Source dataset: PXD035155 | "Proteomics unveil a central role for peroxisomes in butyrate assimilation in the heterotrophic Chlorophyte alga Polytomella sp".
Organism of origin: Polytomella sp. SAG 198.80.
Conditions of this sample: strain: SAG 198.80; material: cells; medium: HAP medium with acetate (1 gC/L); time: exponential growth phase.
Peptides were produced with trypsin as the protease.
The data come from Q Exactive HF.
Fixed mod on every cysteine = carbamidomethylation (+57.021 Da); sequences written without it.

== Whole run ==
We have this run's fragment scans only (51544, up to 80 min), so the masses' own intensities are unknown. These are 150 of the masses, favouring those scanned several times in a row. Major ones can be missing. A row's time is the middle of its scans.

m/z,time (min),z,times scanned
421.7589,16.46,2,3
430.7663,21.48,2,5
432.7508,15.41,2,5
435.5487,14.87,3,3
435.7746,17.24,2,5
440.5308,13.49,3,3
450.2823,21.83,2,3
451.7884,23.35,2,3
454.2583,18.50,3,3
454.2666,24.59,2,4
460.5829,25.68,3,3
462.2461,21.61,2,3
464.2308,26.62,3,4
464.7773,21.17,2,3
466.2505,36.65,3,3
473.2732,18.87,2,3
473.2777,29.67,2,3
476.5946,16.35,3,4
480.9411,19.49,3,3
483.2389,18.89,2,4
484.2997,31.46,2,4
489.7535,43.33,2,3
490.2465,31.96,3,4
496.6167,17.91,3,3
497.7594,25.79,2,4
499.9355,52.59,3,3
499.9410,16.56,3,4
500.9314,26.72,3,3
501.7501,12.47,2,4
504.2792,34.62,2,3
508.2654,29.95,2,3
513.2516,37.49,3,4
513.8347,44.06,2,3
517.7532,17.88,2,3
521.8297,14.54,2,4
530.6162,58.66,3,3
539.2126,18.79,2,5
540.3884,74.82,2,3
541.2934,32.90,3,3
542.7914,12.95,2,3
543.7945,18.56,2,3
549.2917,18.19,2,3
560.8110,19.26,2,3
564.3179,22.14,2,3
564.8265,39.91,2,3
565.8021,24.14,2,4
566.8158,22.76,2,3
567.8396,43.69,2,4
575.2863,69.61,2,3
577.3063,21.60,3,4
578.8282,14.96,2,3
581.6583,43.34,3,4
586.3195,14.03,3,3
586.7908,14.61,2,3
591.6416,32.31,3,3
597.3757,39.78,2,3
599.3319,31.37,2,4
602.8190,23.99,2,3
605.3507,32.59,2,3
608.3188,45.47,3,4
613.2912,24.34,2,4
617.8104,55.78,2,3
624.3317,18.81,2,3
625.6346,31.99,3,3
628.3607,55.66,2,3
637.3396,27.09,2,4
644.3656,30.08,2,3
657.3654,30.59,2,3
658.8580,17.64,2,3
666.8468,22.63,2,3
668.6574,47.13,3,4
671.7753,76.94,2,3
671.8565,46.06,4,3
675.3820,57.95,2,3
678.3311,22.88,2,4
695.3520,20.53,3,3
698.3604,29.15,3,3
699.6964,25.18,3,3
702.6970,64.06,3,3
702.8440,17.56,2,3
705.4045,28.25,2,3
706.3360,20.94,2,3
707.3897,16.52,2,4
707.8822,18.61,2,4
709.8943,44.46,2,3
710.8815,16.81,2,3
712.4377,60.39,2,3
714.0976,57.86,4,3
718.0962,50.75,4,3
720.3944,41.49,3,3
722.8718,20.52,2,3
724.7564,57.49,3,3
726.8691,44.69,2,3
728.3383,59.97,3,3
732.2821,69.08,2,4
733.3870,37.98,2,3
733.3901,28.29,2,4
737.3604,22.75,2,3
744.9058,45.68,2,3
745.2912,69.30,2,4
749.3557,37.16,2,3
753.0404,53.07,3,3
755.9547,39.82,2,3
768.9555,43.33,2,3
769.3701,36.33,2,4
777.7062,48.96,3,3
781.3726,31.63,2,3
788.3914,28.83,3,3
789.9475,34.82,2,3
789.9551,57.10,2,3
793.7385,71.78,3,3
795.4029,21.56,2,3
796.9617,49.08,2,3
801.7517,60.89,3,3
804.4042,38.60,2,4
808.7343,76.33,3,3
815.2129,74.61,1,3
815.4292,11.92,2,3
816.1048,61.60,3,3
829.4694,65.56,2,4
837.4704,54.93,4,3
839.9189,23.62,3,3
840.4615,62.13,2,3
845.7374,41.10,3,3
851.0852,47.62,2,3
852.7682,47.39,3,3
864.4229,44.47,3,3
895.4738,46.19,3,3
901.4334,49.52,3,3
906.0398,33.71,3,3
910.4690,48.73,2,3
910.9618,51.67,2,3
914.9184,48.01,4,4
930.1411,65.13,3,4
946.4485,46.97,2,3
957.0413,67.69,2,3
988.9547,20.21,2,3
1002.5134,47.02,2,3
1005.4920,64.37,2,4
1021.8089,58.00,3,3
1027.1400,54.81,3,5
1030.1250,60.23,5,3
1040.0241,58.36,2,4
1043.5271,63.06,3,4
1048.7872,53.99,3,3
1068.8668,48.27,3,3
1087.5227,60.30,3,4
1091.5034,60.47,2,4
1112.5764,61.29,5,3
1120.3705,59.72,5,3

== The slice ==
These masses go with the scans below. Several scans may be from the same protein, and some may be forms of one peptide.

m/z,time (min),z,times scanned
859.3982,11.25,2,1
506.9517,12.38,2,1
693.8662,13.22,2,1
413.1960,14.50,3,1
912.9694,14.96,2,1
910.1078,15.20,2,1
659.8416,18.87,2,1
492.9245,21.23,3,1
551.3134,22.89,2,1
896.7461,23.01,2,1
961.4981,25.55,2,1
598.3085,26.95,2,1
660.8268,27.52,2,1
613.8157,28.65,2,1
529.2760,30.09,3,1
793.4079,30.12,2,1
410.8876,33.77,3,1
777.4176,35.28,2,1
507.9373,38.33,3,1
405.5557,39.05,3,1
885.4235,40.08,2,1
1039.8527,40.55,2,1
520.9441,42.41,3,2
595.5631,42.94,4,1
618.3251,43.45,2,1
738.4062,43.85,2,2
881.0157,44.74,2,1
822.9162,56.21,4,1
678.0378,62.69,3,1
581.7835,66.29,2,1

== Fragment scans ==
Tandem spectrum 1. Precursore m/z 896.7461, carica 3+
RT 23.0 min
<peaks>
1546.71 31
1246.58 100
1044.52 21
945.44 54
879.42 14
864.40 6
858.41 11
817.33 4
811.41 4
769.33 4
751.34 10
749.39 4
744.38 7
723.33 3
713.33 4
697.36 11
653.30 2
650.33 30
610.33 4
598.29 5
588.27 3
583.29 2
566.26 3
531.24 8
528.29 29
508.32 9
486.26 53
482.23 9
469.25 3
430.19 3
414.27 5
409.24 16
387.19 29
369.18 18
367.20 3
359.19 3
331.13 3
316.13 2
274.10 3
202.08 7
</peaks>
Likeliest peptide: NSNPAVSENVESNVSDVSNSEPHFK at M+1 (confidence 85%); else NSNPAVSEN[Deamidated]VESNVSDVSNSEPHFK (confidence 5%)
Assigned peaks for the leading candidate: y4 528.29, y6 744.38, y7 858.41, y8 945.44, y9 1044.52, y11 1246.58, y14 1546.71, b2 202.08, b3 316.13, b6 583.29, b6-NH3 566.26, b7-NH3 653.30, SEN internal 331.13, AVSE internal 387.19, VSEN internal 430.19

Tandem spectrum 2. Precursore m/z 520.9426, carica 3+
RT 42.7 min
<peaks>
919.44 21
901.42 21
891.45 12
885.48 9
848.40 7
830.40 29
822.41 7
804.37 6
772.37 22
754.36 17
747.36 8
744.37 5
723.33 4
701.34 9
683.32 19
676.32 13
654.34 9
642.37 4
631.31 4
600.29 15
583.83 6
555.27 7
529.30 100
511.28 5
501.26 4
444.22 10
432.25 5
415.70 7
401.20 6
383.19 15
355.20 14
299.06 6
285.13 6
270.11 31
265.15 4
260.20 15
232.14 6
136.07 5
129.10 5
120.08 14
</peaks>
Likeliest peptide: FPFHFATAIPGDLK (confidence 99%)
Assigned peaks: y2 260.20, y4 432.25, y5 529.30, y5++ 265.15, y6 642.37, b5 676.32, b6 747.36, b7 848.40, b8 919.44, y1-H2O 129.10, y5-H2O 511.28, b7-H2O 830.40, b7-H2O++ 415.70, b8-H2O 901.42, a8 891.45, PGD internal 270.11, FH internal 285.13, IPGD internal 383.19, PFHFA internal 600.29, PFHFAT internal 701.34, F immonium 120.08

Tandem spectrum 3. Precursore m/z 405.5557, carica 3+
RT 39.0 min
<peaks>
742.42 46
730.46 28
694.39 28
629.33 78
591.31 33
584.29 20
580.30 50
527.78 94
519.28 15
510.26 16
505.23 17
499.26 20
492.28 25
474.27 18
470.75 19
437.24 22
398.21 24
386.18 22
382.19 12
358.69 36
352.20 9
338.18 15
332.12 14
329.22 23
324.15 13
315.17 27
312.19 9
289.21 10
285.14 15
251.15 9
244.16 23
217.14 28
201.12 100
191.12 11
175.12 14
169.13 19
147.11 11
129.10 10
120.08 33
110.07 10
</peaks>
Likeliest peptide: DLLMIHFTPK (confidence 99%)
Assigned peaks: y1 147.11, y2 244.16, y4 492.28, y5 629.33, y5++ 315.17, y6 742.42, y7++ 437.24, y1-H2O 129.10, y4-H2O 474.27, a2 201.12, HFT internal 386.18, IHF internal 398.21, IHFT internal 499.26, H immonium 110.07, F immonium 120.08

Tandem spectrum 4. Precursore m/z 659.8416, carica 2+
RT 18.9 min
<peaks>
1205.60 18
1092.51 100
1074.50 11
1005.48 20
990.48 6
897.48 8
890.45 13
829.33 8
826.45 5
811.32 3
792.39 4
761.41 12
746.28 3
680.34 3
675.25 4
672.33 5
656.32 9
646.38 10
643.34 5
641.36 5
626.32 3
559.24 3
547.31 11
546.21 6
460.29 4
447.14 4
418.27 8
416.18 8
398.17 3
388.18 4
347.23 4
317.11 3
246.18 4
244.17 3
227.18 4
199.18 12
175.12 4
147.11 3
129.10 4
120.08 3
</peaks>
Likeliest peptide: ILSDEDVEATVK (confidence 99%)
Assigned peaks: y1 147.11, y2 246.18, y3 347.23, y4 418.27, y5 547.31, y6 646.38, y7 761.41, y8 890.45, y9 1005.48, y10 1092.51, y11 1205.60, b2 227.18, y1-H2O 129.10, y10-H2O 1074.50, a2 199.18, SDED internal 447.14

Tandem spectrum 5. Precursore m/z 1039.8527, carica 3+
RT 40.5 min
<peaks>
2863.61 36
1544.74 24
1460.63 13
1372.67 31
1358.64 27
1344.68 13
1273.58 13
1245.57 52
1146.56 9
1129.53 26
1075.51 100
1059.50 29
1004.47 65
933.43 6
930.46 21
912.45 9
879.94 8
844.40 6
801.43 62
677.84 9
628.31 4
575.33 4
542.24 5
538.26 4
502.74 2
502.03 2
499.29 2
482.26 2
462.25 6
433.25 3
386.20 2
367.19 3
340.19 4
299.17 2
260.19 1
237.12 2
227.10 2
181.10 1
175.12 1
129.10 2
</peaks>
Likeliest peptide: YLRPSGSQDAPTVSLN[Deamidated]ALDAEEPEISDLK at M+1 (confidence 85%)
Assigned peaks: y2 260.19, y4 462.25, y5 575.33, y7 801.43, y8 930.46, y9 1059.50, y11 1245.57, y12 1358.64, y14 1544.74, b3 433.25, b9 1004.47, b9++ 502.74, b10 1075.51, b10++ 538.26, b13 1372.67, b16++ 844.40, b17++ 879.94, y1-H2O 129.10, y8-H2O 912.45, b12-H2O++ 628.31, b13-H2O++ 677.84, a13 1344.68, EP internal 227.10, PEI internal 340.19, PEISD internal 542.24

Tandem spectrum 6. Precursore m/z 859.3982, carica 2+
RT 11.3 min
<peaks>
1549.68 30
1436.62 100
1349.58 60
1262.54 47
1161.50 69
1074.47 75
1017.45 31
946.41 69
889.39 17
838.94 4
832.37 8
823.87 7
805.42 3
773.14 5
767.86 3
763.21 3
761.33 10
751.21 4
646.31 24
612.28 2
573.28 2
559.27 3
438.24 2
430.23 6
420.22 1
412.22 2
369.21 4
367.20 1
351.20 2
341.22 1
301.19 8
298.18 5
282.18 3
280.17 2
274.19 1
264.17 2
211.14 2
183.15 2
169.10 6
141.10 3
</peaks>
Likeliest peptide: APLSSTSGAGGADSEEGPK (confidence 99%)
Assigned peaks: y3 301.19, y4 430.23, y5 559.27, y6 646.31, y7 761.33, y8 832.37, y9 889.39, y10 946.41, y11 1017.45, y12 1074.47, y13 1161.50, y14 1262.54, y15 1349.58, y16 1436.62, y17 1549.68, y18++ 823.87, b2 169.10, b3 282.18, b4 369.21, y4-H2O 412.22, b3-H2O 264.17, b4-H2O 351.20, b5-H2O 438.24, a2 141.10, a4 341.22, PL-CO internal 183.15, PL internal 211.14, PLS-H2O internal 280.17, PLS internal 298.18, PLSSTS internal 573.28

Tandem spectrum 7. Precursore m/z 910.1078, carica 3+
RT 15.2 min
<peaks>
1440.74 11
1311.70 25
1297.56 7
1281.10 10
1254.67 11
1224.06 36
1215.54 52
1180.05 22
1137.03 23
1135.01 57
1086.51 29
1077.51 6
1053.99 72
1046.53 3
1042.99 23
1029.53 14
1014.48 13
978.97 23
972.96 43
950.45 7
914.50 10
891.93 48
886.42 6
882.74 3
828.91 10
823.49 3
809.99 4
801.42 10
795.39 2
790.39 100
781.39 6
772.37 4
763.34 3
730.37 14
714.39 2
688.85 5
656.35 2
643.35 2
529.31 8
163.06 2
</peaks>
Likeliest peptide: APLSSTSGAGGADSEEGPKDLSANPAVSR (confidence 99%)
Assigned peaks: y5 529.31, y6 643.35, y7 714.39, y8 801.42, y9 914.50, y10 1029.53, y12 1254.67, y13 1311.70, y13++ 656.35, y14 1440.74, y16++ 828.91, y19++ 950.45, y20++ 978.97, y21++ 1014.48, y22++ 1042.99, y23++ 1086.51, y24++ 1137.03, y26++ 1224.06, b9 772.37, b11 886.42, y23-H2O++ 1077.51, y26-NH3++ 1215.54

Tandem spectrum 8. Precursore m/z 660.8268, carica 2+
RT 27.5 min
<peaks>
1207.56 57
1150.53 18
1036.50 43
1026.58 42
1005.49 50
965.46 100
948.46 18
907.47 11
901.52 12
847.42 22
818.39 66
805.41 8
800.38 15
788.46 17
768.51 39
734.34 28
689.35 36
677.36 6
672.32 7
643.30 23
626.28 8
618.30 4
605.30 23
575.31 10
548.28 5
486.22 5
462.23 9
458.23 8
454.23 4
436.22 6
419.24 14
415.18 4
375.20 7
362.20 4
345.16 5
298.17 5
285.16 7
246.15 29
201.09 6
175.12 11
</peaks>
Likeliest peptide: IGNAFENLTDAR (confidence 99%)
Assigned peaks: y1 175.12, y2 246.15, y4 462.23, y5 575.31, y6 689.35, y7 818.39, y8 965.46, y9 1036.50, y10 1150.53, y11 1207.56, b3 285.16, y6-NH3 672.32, y7-H2O 800.38

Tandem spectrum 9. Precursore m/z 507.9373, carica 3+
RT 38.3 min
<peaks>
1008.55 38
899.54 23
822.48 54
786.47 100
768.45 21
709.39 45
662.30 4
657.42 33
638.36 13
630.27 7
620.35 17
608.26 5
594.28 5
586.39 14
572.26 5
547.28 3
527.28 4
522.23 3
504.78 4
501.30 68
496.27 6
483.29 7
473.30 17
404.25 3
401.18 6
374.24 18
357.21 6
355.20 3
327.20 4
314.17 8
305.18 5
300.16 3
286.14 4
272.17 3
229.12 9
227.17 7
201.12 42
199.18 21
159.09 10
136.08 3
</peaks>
Likeliest peptide: DLADVWLAHPVGTK (confidence 99%)
Assigned peaks: y3 305.18, y4 404.25, y5 501.30, y6 638.36, y7 709.39, y7++ 355.20, y8 822.48, y9 1008.55, y9++ 504.78, b2 229.12, y5-H2O 483.29, y6-H2O 620.35, y9-NH3++ 496.27, a2 201.12, ADV internal 286.14, DVW internal 401.18, W immonium 159.09

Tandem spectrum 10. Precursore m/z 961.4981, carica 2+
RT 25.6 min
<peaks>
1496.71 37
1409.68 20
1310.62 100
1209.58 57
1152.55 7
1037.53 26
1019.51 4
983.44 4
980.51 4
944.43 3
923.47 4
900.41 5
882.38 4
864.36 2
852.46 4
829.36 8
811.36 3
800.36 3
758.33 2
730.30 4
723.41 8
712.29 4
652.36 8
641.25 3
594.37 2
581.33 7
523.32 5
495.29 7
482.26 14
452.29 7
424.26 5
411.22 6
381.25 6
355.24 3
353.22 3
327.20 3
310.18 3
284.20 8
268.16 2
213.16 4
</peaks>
Likeliest peptide: VLAAASVTGDGGAEAAVATYK (confidence 99%)
Assigned peaks: y2 310.18, y3 411.22, y4 482.26, y5 581.33, y6 652.36, y7 723.41, y8 852.46, y9 923.47, y10 980.51, y11 1037.53, y12 1152.55, y13 1209.58, y14 1310.62, y15 1409.68, y16 1496.71, b2 213.16, b3 284.20, b4 355.24, y11-H2O 1019.51, b6-H2O 495.29, b7-H2O 594.37, LAAA internal 327.20

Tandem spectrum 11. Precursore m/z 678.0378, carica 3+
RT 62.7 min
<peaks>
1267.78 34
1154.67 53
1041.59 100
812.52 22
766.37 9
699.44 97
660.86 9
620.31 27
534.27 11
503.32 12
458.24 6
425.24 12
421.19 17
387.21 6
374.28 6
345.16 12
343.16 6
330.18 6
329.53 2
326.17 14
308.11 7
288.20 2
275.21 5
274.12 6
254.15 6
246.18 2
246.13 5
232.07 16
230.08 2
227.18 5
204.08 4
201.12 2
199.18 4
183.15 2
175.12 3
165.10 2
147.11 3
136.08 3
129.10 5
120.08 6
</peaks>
Likeliest peptide: ACLLFCLLNDLPVEVKK (confidence 99%)
Assigned peaks: y1 147.11, y2 275.21, y3 374.28, y4 503.32, y6 699.44, y7 812.52, y9 1041.59, y10 1154.67, y11 1267.78, b2 232.07, b3 345.16, b4 458.24, y1-H2O 129.10, a2 204.08, LL-CO internal 199.18, LL internal 227.18, ND internal 230.08, CL-CO internal 246.13, CL internal 274.12, FC internal 308.11, DLP internal 326.17, LND internal 343.16, CLL internal 387.21, LFC internal 421.19, DLPV internal 425.24, CLLF internal 534.27, F immonium 120.08

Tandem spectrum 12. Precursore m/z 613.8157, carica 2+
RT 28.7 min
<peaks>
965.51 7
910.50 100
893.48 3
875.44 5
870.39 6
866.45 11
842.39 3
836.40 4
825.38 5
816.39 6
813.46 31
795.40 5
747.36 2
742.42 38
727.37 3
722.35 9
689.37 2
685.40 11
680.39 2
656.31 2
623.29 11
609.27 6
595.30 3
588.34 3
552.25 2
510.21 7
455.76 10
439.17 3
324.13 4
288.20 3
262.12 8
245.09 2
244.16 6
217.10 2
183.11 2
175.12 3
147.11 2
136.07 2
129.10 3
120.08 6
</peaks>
Likeliest peptide: FNVADHWLPK (confidence 99%)
Assigned peaks: y1 147.11, y2 244.16, y5 680.39, y7 866.45, y8 965.51, b2 262.12, b7 870.39, y1-H2O 129.10, b2-NH3 245.09, a7 842.39, F immonium 120.08

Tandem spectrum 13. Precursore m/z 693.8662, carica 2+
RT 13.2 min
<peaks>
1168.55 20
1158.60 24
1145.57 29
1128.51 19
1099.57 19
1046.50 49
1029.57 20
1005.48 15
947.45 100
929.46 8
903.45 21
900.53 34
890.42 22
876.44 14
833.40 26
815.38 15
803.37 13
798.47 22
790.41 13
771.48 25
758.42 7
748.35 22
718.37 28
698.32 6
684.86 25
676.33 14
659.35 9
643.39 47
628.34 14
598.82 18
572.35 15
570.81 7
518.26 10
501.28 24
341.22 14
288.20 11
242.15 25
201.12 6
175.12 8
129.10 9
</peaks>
Likeliest peptide: EVEEEKAAAALAR (confidence 99%)
Assigned peaks: y1 175.12, y6 572.35, y7 643.39, y8 771.48, y9 900.53, y10 1029.57, y11 1158.60, b7 815.38, y11-H2O++ 570.81, a2 201.12, precursor-H2O++ 684.86

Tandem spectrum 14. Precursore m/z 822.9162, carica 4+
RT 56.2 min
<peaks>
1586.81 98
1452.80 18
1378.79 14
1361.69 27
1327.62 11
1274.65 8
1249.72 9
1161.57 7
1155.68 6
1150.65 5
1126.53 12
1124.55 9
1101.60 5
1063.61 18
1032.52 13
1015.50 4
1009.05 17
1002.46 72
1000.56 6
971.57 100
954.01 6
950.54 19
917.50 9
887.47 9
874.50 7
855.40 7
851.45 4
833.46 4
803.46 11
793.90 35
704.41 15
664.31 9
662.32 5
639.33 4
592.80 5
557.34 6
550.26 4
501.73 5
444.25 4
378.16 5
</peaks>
Likeliest peptide: FGDSVRPENPIDVYIPQSLEDLEVDWKK (confidence 90%)
Assigned peaks: y7 917.50, y8 1032.52, y9 1161.57, y10 1274.65, y11 1361.69, y13 1586.81, y13++ 793.90, b6 662.32, b9 1002.46, b9++ 501.73, b10++ 550.26, b12 1327.62, b12++ 664.31, y3-NH3 444.25, y8-NH3 1015.50, DVY internal 378.16

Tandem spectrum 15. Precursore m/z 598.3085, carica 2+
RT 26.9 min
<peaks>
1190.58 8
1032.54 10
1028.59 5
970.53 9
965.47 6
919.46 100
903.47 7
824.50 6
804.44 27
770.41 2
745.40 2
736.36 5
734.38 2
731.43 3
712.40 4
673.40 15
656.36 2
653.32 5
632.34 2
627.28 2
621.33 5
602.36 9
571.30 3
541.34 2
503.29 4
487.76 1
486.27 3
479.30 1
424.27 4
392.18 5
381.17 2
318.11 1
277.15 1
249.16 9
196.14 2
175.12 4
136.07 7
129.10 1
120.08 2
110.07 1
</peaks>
Likeliest peptide: YIDMAVNTLR (confidence 99%)
Assigned peaks: y1 175.12, y4 503.29, y5 602.36, y6 673.40, y7 804.44, y8 919.46, y9 1032.54, b2 277.15, b3 392.18, y4-NH3 486.27, y6-NH3 656.36, a2 249.16, DMA internal 318.11, Y immonium 136.07

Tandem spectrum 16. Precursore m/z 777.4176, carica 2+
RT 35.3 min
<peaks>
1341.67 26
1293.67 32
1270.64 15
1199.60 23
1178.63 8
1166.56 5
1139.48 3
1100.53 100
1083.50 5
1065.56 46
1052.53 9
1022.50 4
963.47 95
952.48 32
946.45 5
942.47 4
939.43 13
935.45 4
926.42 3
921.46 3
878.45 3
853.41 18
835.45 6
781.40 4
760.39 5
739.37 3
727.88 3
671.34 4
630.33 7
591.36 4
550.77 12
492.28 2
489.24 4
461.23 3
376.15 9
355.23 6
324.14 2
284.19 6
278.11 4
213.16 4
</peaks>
Likeliest peptide: VLAAVHWFQNNVR (confidence 99%)
Assigned peaks: y5 630.33, y7 963.47, y8 1100.53, y8++ 550.77, y9 1199.60, y10 1270.64, y11 1341.67, y11++ 671.34, y12++ 727.88, b2 213.16, b3 284.19, b4 355.23, b6 591.36, y7-NH3 946.45, y8-NH3 1083.50, HW internal 324.14

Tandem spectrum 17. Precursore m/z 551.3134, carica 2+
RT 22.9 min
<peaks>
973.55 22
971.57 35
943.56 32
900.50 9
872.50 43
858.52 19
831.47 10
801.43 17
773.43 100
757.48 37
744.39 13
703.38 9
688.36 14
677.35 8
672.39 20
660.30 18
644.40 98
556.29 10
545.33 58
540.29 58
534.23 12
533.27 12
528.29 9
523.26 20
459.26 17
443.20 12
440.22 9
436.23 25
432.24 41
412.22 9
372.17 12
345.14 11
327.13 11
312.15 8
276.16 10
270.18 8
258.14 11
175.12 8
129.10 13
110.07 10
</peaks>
Likeliest peptide: GADTIVLGVEK (confidence 99%)
Assigned peaks: y2 276.16, y4 432.24, y5 545.33, y6 644.40, y7 757.48, y8 858.52, y9 973.55, b4 345.14, y1-H2O 129.10, y2-H2O 258.14, y5-NH3 528.29, b4-H2O 327.13, b5-H2O 440.22, VLG internal 270.18

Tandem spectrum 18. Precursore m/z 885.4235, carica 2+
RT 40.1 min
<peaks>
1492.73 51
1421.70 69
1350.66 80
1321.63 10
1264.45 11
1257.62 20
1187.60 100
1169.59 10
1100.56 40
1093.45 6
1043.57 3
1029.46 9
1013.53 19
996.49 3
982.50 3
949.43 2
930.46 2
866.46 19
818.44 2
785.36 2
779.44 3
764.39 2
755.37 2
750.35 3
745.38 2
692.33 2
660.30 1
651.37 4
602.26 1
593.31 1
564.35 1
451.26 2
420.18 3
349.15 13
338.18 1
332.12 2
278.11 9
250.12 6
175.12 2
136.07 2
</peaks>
Likeliest peptide: NYAAYSSFSQSLLYR (confidence 99%)
Assigned peaks: y1 175.12, y2 338.18, y3 451.26, y4 564.35, y5 651.37, y6 779.44, y7 866.46, y8 1013.53, y9 1100.56, y10 1187.60, y11 1350.66, y12 1421.70, y13 1492.73, b2 278.11, b3 349.15, b4 420.18, y8-NH3 996.49, y10-H2O 1169.59, b3-NH3 332.12, a2 250.12, Y immonium 136.07

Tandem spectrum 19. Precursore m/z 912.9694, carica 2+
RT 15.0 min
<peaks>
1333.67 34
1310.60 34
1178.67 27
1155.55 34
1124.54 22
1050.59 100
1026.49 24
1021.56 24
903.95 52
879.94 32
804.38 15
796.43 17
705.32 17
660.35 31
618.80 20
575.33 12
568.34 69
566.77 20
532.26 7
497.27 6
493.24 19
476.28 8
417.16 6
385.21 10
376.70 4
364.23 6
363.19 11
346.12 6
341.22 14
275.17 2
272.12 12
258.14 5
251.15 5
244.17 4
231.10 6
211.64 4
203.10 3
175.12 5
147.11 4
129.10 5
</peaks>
Likeliest peptide: AAEIIATCAQNNPPVQK (confidence 90%)
Assigned peaks: y1 147.11, y2 275.17, y5 568.34, y7 796.43, y10 1155.55, b3 272.12, b4 385.21, y1-H2O 129.10, y2-NH3 258.14, y12-NH3 1310.60, precursor-H2O++ 903.95

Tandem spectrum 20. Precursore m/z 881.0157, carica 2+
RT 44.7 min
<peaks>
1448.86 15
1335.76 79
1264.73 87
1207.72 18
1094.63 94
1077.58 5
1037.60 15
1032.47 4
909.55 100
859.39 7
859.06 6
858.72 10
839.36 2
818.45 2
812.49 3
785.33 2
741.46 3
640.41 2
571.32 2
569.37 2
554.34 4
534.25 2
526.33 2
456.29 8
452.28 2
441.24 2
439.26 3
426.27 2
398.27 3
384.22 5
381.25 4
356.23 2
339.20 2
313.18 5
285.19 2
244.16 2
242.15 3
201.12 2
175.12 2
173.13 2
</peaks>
Likeliest peptide: LGAALAGLGQPATALPALR (confidence 99%)
Assigned peaks: y1 175.12, y4 456.29, y5 569.37, y6 640.41, y7 741.46, y8 812.49, y9 909.55, y10 1037.60, y11 1094.63, y12 1207.72, y13 1264.73, y14 1335.76, y15 1448.86, b3 242.15, b4 313.18, b5 426.27, b7 554.34, y4-NH3 439.26, y11-NH3 1077.58, a4 285.19, a5 398.27, a7 526.33

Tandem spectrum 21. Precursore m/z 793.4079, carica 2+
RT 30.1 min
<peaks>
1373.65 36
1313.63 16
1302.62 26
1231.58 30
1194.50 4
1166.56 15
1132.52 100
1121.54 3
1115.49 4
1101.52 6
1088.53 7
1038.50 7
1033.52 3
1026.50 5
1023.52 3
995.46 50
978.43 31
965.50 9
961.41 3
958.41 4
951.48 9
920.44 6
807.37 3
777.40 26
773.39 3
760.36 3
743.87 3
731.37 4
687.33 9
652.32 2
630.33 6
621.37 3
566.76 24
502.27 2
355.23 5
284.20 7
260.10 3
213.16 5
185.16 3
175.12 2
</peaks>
Against scan 16, this peptide measures about 31.98 Da heavier. Shared peaks include that scan's b2, b3, b4 and y5. Shifted by that mass, divided by the ion's charge: that scan's y7 to 995.46, y8 to 1132.52, y8++ to 566.76, y9 to 1231.58, y10 to 1302.62.
Likeliest peptide: VLAAVHW[Dioxidation]FQNNVR (confidence 90%)
Assigned peaks: y1 175.12, y4 502.27, y5 630.33, y6 777.40, y7 995.46, y8 1132.52, y8++ 566.76, y9 1231.58, y10 1302.62, y11 1373.65, y11++ 687.33, y12++ 743.87, b2 213.16, b3 284.20, b4 355.23, y7-NH3 978.43, y8-NH3 1115.49, a2 185.16

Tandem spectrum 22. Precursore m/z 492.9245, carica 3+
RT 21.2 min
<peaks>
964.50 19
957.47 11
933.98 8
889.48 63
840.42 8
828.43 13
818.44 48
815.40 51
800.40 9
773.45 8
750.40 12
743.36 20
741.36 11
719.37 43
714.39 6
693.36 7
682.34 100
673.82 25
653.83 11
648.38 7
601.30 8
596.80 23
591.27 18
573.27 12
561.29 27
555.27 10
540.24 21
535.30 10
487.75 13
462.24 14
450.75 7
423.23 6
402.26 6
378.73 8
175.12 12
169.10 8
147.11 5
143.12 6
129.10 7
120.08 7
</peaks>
Likeliest peptide: IGNAFENLTDARR (confidence 99%)
Assigned peaks: y1 175.12, y3 402.26, y7++ 423.23, y8++ 487.75, y9++ 561.29, y10++ 596.80, y11++ 653.83, y12++ 682.34, y5-NH3 601.30, y6-NH3 714.39, y7-NH3 828.43, y8-NH3 957.47, y12-NH3++ 673.82, a2 143.12, F immonium 120.08

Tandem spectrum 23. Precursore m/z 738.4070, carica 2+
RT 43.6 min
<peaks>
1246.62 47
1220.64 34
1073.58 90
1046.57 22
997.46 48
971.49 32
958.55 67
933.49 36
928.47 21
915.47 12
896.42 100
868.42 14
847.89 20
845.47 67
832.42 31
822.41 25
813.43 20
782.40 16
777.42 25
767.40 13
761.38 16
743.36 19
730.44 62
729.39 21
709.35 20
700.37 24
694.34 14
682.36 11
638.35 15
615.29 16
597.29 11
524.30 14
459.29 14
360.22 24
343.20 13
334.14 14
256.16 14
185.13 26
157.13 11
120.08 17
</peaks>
Likeliest peptide: IAAFDLDGTLVNVK (confidence 99%)
Assigned peaks: y3 360.22, y4 459.29, y7 730.44, y8 845.47, y9 958.55, y10 1073.58, y11 1220.64, b2 185.13, b3 256.16, y3-NH3 343.20, a2 157.13, AFD internal 334.14, F immonium 120.08

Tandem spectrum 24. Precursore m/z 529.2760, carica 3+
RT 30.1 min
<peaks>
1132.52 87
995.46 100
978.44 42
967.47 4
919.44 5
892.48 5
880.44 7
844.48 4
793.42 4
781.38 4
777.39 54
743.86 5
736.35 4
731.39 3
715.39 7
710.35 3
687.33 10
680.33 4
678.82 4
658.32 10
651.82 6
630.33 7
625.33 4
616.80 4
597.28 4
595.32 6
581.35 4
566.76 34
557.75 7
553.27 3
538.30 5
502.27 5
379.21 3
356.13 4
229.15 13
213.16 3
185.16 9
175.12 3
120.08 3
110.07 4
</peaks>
Same neutral mass as scan 21, at another charge and at about the same time. Recurring here: that scan's y1, y4, y5, y6, y7, y8, y8++ and y11++.
Likeliest peptide: VLAAVHW[Dioxidation]FQNNVR (confidence 90%)
Assigned peaks: y1 175.12, y4 502.27, y5 630.33, y6 777.39, y7 995.46, y8 1132.52, y8++ 566.76, y10++ 651.82, y11++ 687.33, b2 213.16, y7-NH3 978.44, y11-NH3++ 678.82, a2 185.16, precursor++ 793.42, HW[Dioxidation] internal 356.13, AAVH internal 379.21, H immonium 110.07, F immonium 120.08

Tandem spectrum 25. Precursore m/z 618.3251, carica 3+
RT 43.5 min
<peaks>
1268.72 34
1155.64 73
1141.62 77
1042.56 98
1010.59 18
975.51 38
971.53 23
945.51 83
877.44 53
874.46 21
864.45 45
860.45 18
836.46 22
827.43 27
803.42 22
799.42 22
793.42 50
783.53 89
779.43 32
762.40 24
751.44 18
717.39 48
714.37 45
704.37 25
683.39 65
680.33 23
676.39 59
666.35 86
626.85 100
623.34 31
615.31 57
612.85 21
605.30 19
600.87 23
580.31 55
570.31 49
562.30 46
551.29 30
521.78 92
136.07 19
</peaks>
Likeliest peptide: LHELSPLGQYVYSFAK at M+1 (confidence 85%)
Assigned peaks: y5 615.31, y6 714.37, y7 877.44, y12++ 680.33, b5 580.31, b9 975.51, b5-H2O 562.30, Y immonium 136.07

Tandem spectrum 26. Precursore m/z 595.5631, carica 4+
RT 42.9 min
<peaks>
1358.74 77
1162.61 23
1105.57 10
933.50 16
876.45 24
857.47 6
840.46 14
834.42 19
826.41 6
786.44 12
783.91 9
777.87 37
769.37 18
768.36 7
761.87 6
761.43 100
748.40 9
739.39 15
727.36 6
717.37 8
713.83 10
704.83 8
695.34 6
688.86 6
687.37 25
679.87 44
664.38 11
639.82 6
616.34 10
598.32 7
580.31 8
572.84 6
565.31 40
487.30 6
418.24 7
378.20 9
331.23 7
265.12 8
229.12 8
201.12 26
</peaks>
Relative to scan 9, the neutral mass is about 857.43 Da heavier. Shared peaks include that scan's b2. Moved by the same mass, divided by the ion's charge: scan 9's y3 to 1162.61 (y11 here), y5 to 1358.74 (y13 here), y7++ to 783.91 (y15++ here), y9++ to 933.50 (y17++ here).
Likeliest peptide: DLADVWLAHPVGTKDPVFVSGR (confidence 99%)
Assigned peaks: y4 418.24, y5 565.31, y6 664.38, y7 761.43, y8 876.45, y11 1162.61, y13 1358.74, y13++ 679.87, y14++ 748.40, y15++ 783.91, y16++ 840.46, y17++ 933.50, b2 229.12, y14-H2O++ 739.39, a2 201.12, PVGTKD internal 598.32

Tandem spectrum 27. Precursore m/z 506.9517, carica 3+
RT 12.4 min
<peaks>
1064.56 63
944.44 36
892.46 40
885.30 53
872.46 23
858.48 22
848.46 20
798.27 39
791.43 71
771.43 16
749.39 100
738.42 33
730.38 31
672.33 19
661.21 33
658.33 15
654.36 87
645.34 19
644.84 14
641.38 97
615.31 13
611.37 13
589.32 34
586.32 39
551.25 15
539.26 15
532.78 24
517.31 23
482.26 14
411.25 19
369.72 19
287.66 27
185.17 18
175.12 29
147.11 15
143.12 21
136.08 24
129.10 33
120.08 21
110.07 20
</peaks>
Likeliest peptide: VLELTATHHQITR (confidence 99%)
Assigned peaks: y1 175.12, y4 517.31, y5 654.36, y6 791.43, y7 892.46, y8++ 482.26, y9 1064.56, y9++ 532.78, y10++ 589.32, y11-H2O++ 644.84, y11-NH3++ 645.34, a2 185.17, H immonium 110.07

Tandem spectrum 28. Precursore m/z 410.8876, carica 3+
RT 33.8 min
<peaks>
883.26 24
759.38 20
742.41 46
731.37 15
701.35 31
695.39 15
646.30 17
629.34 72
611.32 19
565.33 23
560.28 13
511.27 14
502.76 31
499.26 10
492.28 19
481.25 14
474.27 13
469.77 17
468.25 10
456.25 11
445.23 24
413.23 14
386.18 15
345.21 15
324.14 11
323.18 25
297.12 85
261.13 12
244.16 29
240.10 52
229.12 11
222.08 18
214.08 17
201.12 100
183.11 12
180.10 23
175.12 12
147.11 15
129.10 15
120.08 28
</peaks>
Compared with scan 3, the neutral mass is about 16.00 Da heavier. Recurring here: scan 3's y1, y2, y4 and y5. Shifted by that mass, divided by the ion's charge: that scan's y7++ to 445.23.
Likeliest peptide: DLLM[Oxidation]IHFTPK (confidence 99%)
Assigned peaks: y1 147.11, y2 244.16, y3 345.21, y4 492.28, y5 629.34, y7++ 445.23, b2 229.12, y1-H2O 129.10, y4-H2O 474.27, y5-H2O 611.32, y7-CH4SO++ 413.23, a2 201.12, LM[Oxidation] internal 261.13, HFT internal 386.18, IHFT internal 499.26, LM[Oxidation]IH internal 511.27, F immonium 120.08

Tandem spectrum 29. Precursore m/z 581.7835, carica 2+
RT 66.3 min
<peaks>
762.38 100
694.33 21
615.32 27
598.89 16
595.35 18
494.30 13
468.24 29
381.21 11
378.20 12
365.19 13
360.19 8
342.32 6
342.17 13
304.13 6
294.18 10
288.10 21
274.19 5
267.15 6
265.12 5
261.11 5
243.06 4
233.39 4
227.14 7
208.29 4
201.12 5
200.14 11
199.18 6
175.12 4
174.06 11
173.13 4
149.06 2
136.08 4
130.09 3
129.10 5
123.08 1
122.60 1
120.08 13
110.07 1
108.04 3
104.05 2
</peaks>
Likeliest peptide: [Acetyl]-MNIFFSSFK (confidence 99%)
Assigned peaks: y2 294.18, y3 381.21, y4 468.24, y5 615.32, y6 762.38, b1 174.06, b2 288.10, y1-H2O 129.10, y1-NH3 130.09, M immonium 104.05, F immonium 120.08

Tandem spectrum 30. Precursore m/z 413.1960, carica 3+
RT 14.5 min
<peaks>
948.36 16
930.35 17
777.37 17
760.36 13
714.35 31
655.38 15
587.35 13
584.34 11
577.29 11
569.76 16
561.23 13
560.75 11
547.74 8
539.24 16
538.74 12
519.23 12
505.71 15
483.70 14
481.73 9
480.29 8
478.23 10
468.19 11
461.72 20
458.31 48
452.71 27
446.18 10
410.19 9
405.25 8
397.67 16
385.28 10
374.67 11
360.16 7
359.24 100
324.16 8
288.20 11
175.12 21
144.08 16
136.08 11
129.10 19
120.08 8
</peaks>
Likeliest peptide: DFWDTDAVIR (confidence 30%); else VGM[Oxidation]DDVDEALR at M+2 (confidence 10%)
Assigned peaks for the leading candidate: y1 175.12, y2 288.20, y4 458.31, F immonium 120.08

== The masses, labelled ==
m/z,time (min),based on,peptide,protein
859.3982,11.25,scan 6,APLSSTSGAGGADSEEGPK,Small ribosomal subunit protein uS10 domain-containing protein (A0A7S0V288)
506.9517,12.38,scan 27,VLELTATHHQITR,DNA helicase (A0A7S0YK23)
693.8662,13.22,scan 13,EVEEEKAAAALAR,Proteasome subunit alpha type (A0A7S0Y9V0)
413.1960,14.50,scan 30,DFWDTDAVIR (only a guess),-
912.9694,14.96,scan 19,AAEIIATCAQNNPPVQK,Nucleotide exchange factor Fes1 domain-containing protein (A0A7S0VY40)
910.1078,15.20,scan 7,APLSSTSGAGGADSEEGPKDLSANPAVSR,Small ribosomal subunit protein uS10 domain-containing protein (A0A7S0V288)
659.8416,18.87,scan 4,ILSDEDVEATVK,Proteasome subunit alpha type (A0A7S0Y9V0)
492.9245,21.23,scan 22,IGNAFENLTDARR,Mitogen-activated protein kinase (A0A7S0YYC0)
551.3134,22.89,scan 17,GADTIVLGVEK,Proteasome subunit alpha type (A0A7S0Y9V0)
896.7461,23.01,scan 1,NSNPAVSENVESNVSDVSNSEPHFK at M+1,Nucleotide exchange factor Fes1 domain-containing protein (A0A7S0VY40)
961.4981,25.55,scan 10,VLAAASVTGDGGAEAAVATYK,MalT-like TPR region domain-containing protein (A0A7S0YML5)
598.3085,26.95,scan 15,YIDMAVNTLR,Small ribosomal subunit protein uS10 domain-containing protein (A0A7S0V288)
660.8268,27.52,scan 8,IGNAFENLTDAR,Mitogen-activated protein kinase (A0A7S0YYC0)
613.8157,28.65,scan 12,FNVADHWLPK,GST N-terminal domain-containing protein (A0A7S0VEM9)
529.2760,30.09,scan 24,VLAAVHW[Dioxidation]FQNNVR,GST N-terminal domain-containing protein (A0A7S0VEM9)
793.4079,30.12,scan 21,VLAAVHW[Dioxidation]FQNNVR,GST N-terminal domain-containing protein (A0A7S0VEM9)
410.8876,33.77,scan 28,DLLM[Oxidation]IHFTPK,Small ribosomal subunit protein uS10 domain-containing protein (A0A7S0V288)
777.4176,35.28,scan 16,VLAAVHWFQNNVR,GST N-terminal domain-containing protein (A0A7S0VEM9)
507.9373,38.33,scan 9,DLADVWLAHPVGTK,GST N-terminal domain-containing protein (A0A7S0VEM9)
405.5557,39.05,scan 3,DLLMIHFTPK,Small ribosomal subunit protein uS10 domain-containing protein (A0A7S0V288)
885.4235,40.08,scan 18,NYAAYSSFSQSLLYR,Small ribosomal subunit protein uS10 domain-containing protein (A0A7S0V288)
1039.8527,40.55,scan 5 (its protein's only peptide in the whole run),YLRPSGSQDAPTVSLN[Deamidated]ALDAEEPEISDLK at M+1,ABC-type uncharacterized transport system domain-containing protein (A0A7S0UQY0) (rests on one peptide)
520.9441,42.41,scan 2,FPFHFATAIPGDLK,Small ribosomal subunit protein uS10 domain-containing protein (A0A7S0V288)
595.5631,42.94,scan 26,DLADVWLAHPVGTKDPVFVSGR,GST N-terminal domain-containing protein (A0A7S0VEM9)
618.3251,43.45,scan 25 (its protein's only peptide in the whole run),LHELSPLGQYVYSFAK at M+1,TLC domain-containing protein (A0A7S0YMV2) (rests on one peptide)
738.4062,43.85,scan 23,IAAFDLDGTLVNVK,Crossover junction endonuclease MUS81-like HHH domain-containing protein (A0A7S0UTQ6)
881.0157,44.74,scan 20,LGAALAGLGQPATALPALR,MalT-like TPR region domain-containing protein (A0A7S0YML5)
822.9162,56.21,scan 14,FGDSVRPENPIDVYIPQSLEDLEVDWKK,Small ribosomal subunit protein uS10 domain-containing protein (A0A7S0V288)
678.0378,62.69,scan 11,ACLLFCLLNDLPVEVKK,GST N-terminal domain-containing protein (A0A7S0VEM9)
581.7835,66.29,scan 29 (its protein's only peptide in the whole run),[Acetyl]-MNIFFSSFK,ABC-type uncharacterized transport system domain-containing protein (A0A7S0UQY0) (rests on one peptide)

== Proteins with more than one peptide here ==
- Scans 1 and 19: 2 peptides of Nucleotide exchange factor Fes1 domain-containing protein (PPAR00522_LOCUS22437, A0A7S0VY40, Polytomella parva). These scans cover residues 120-136 and 164-188 of its 526 residues.
- Scans 2, 3, 6, 7, 14, 15, 18 and 28: 7 peptides of Small ribosomal subunit protein uS10 domain-containing protein (PPAR00522_LOCUS13514, A0A7S0V288, Polytomella parva). These scans cover residues 136-155, 165-192, 410-438, 467-480 and 512-526 of its 558 residues.
- Scans 4, 13 and 17: 3 peptides of Proteasome subunit alpha type (PPAR00522_LOCUS1195, A0A7S0Y9V0, Polytomella parva). These scans cover residues 39-49 and 217-241 of its 249 residues.
- Scans 5 and 29: 2 peptides of ABC-type uncharacterized transport system domain-containing protein (PPAR00522_LOCUS5745, A0A7S0UQY0, Polytomella parva). These scans cover residues 1-9 and 244-272 of its 441 residues.
- Scans 8 and 22: 2 peptides of Mitogen-activated protein kinase (PPAR00522_LOCUS22806, A0A7S0YYC0, Polytomella parva). These scans cover residues 82-94 of its 383 residues.
- Scans 9, 11, 12, 16, 21, 24 and 26: 5 peptides of GST N-terminal domain-containing protein (PPAR00522_LOCUS17437, A0A7S0VEM9, Polytomella parva). These scans cover residues 16-32, 80-89, 97-109 and 147-168 of its 282 residues.
- Scans 10 and 20: 2 peptides of MalT-like TPR region domain-containing protein (PPAR00522_LOCUS16851, A0A7S0YML5, Polytomella parva). These scans cover residues 189-207 and 300-320 of its 464 residues.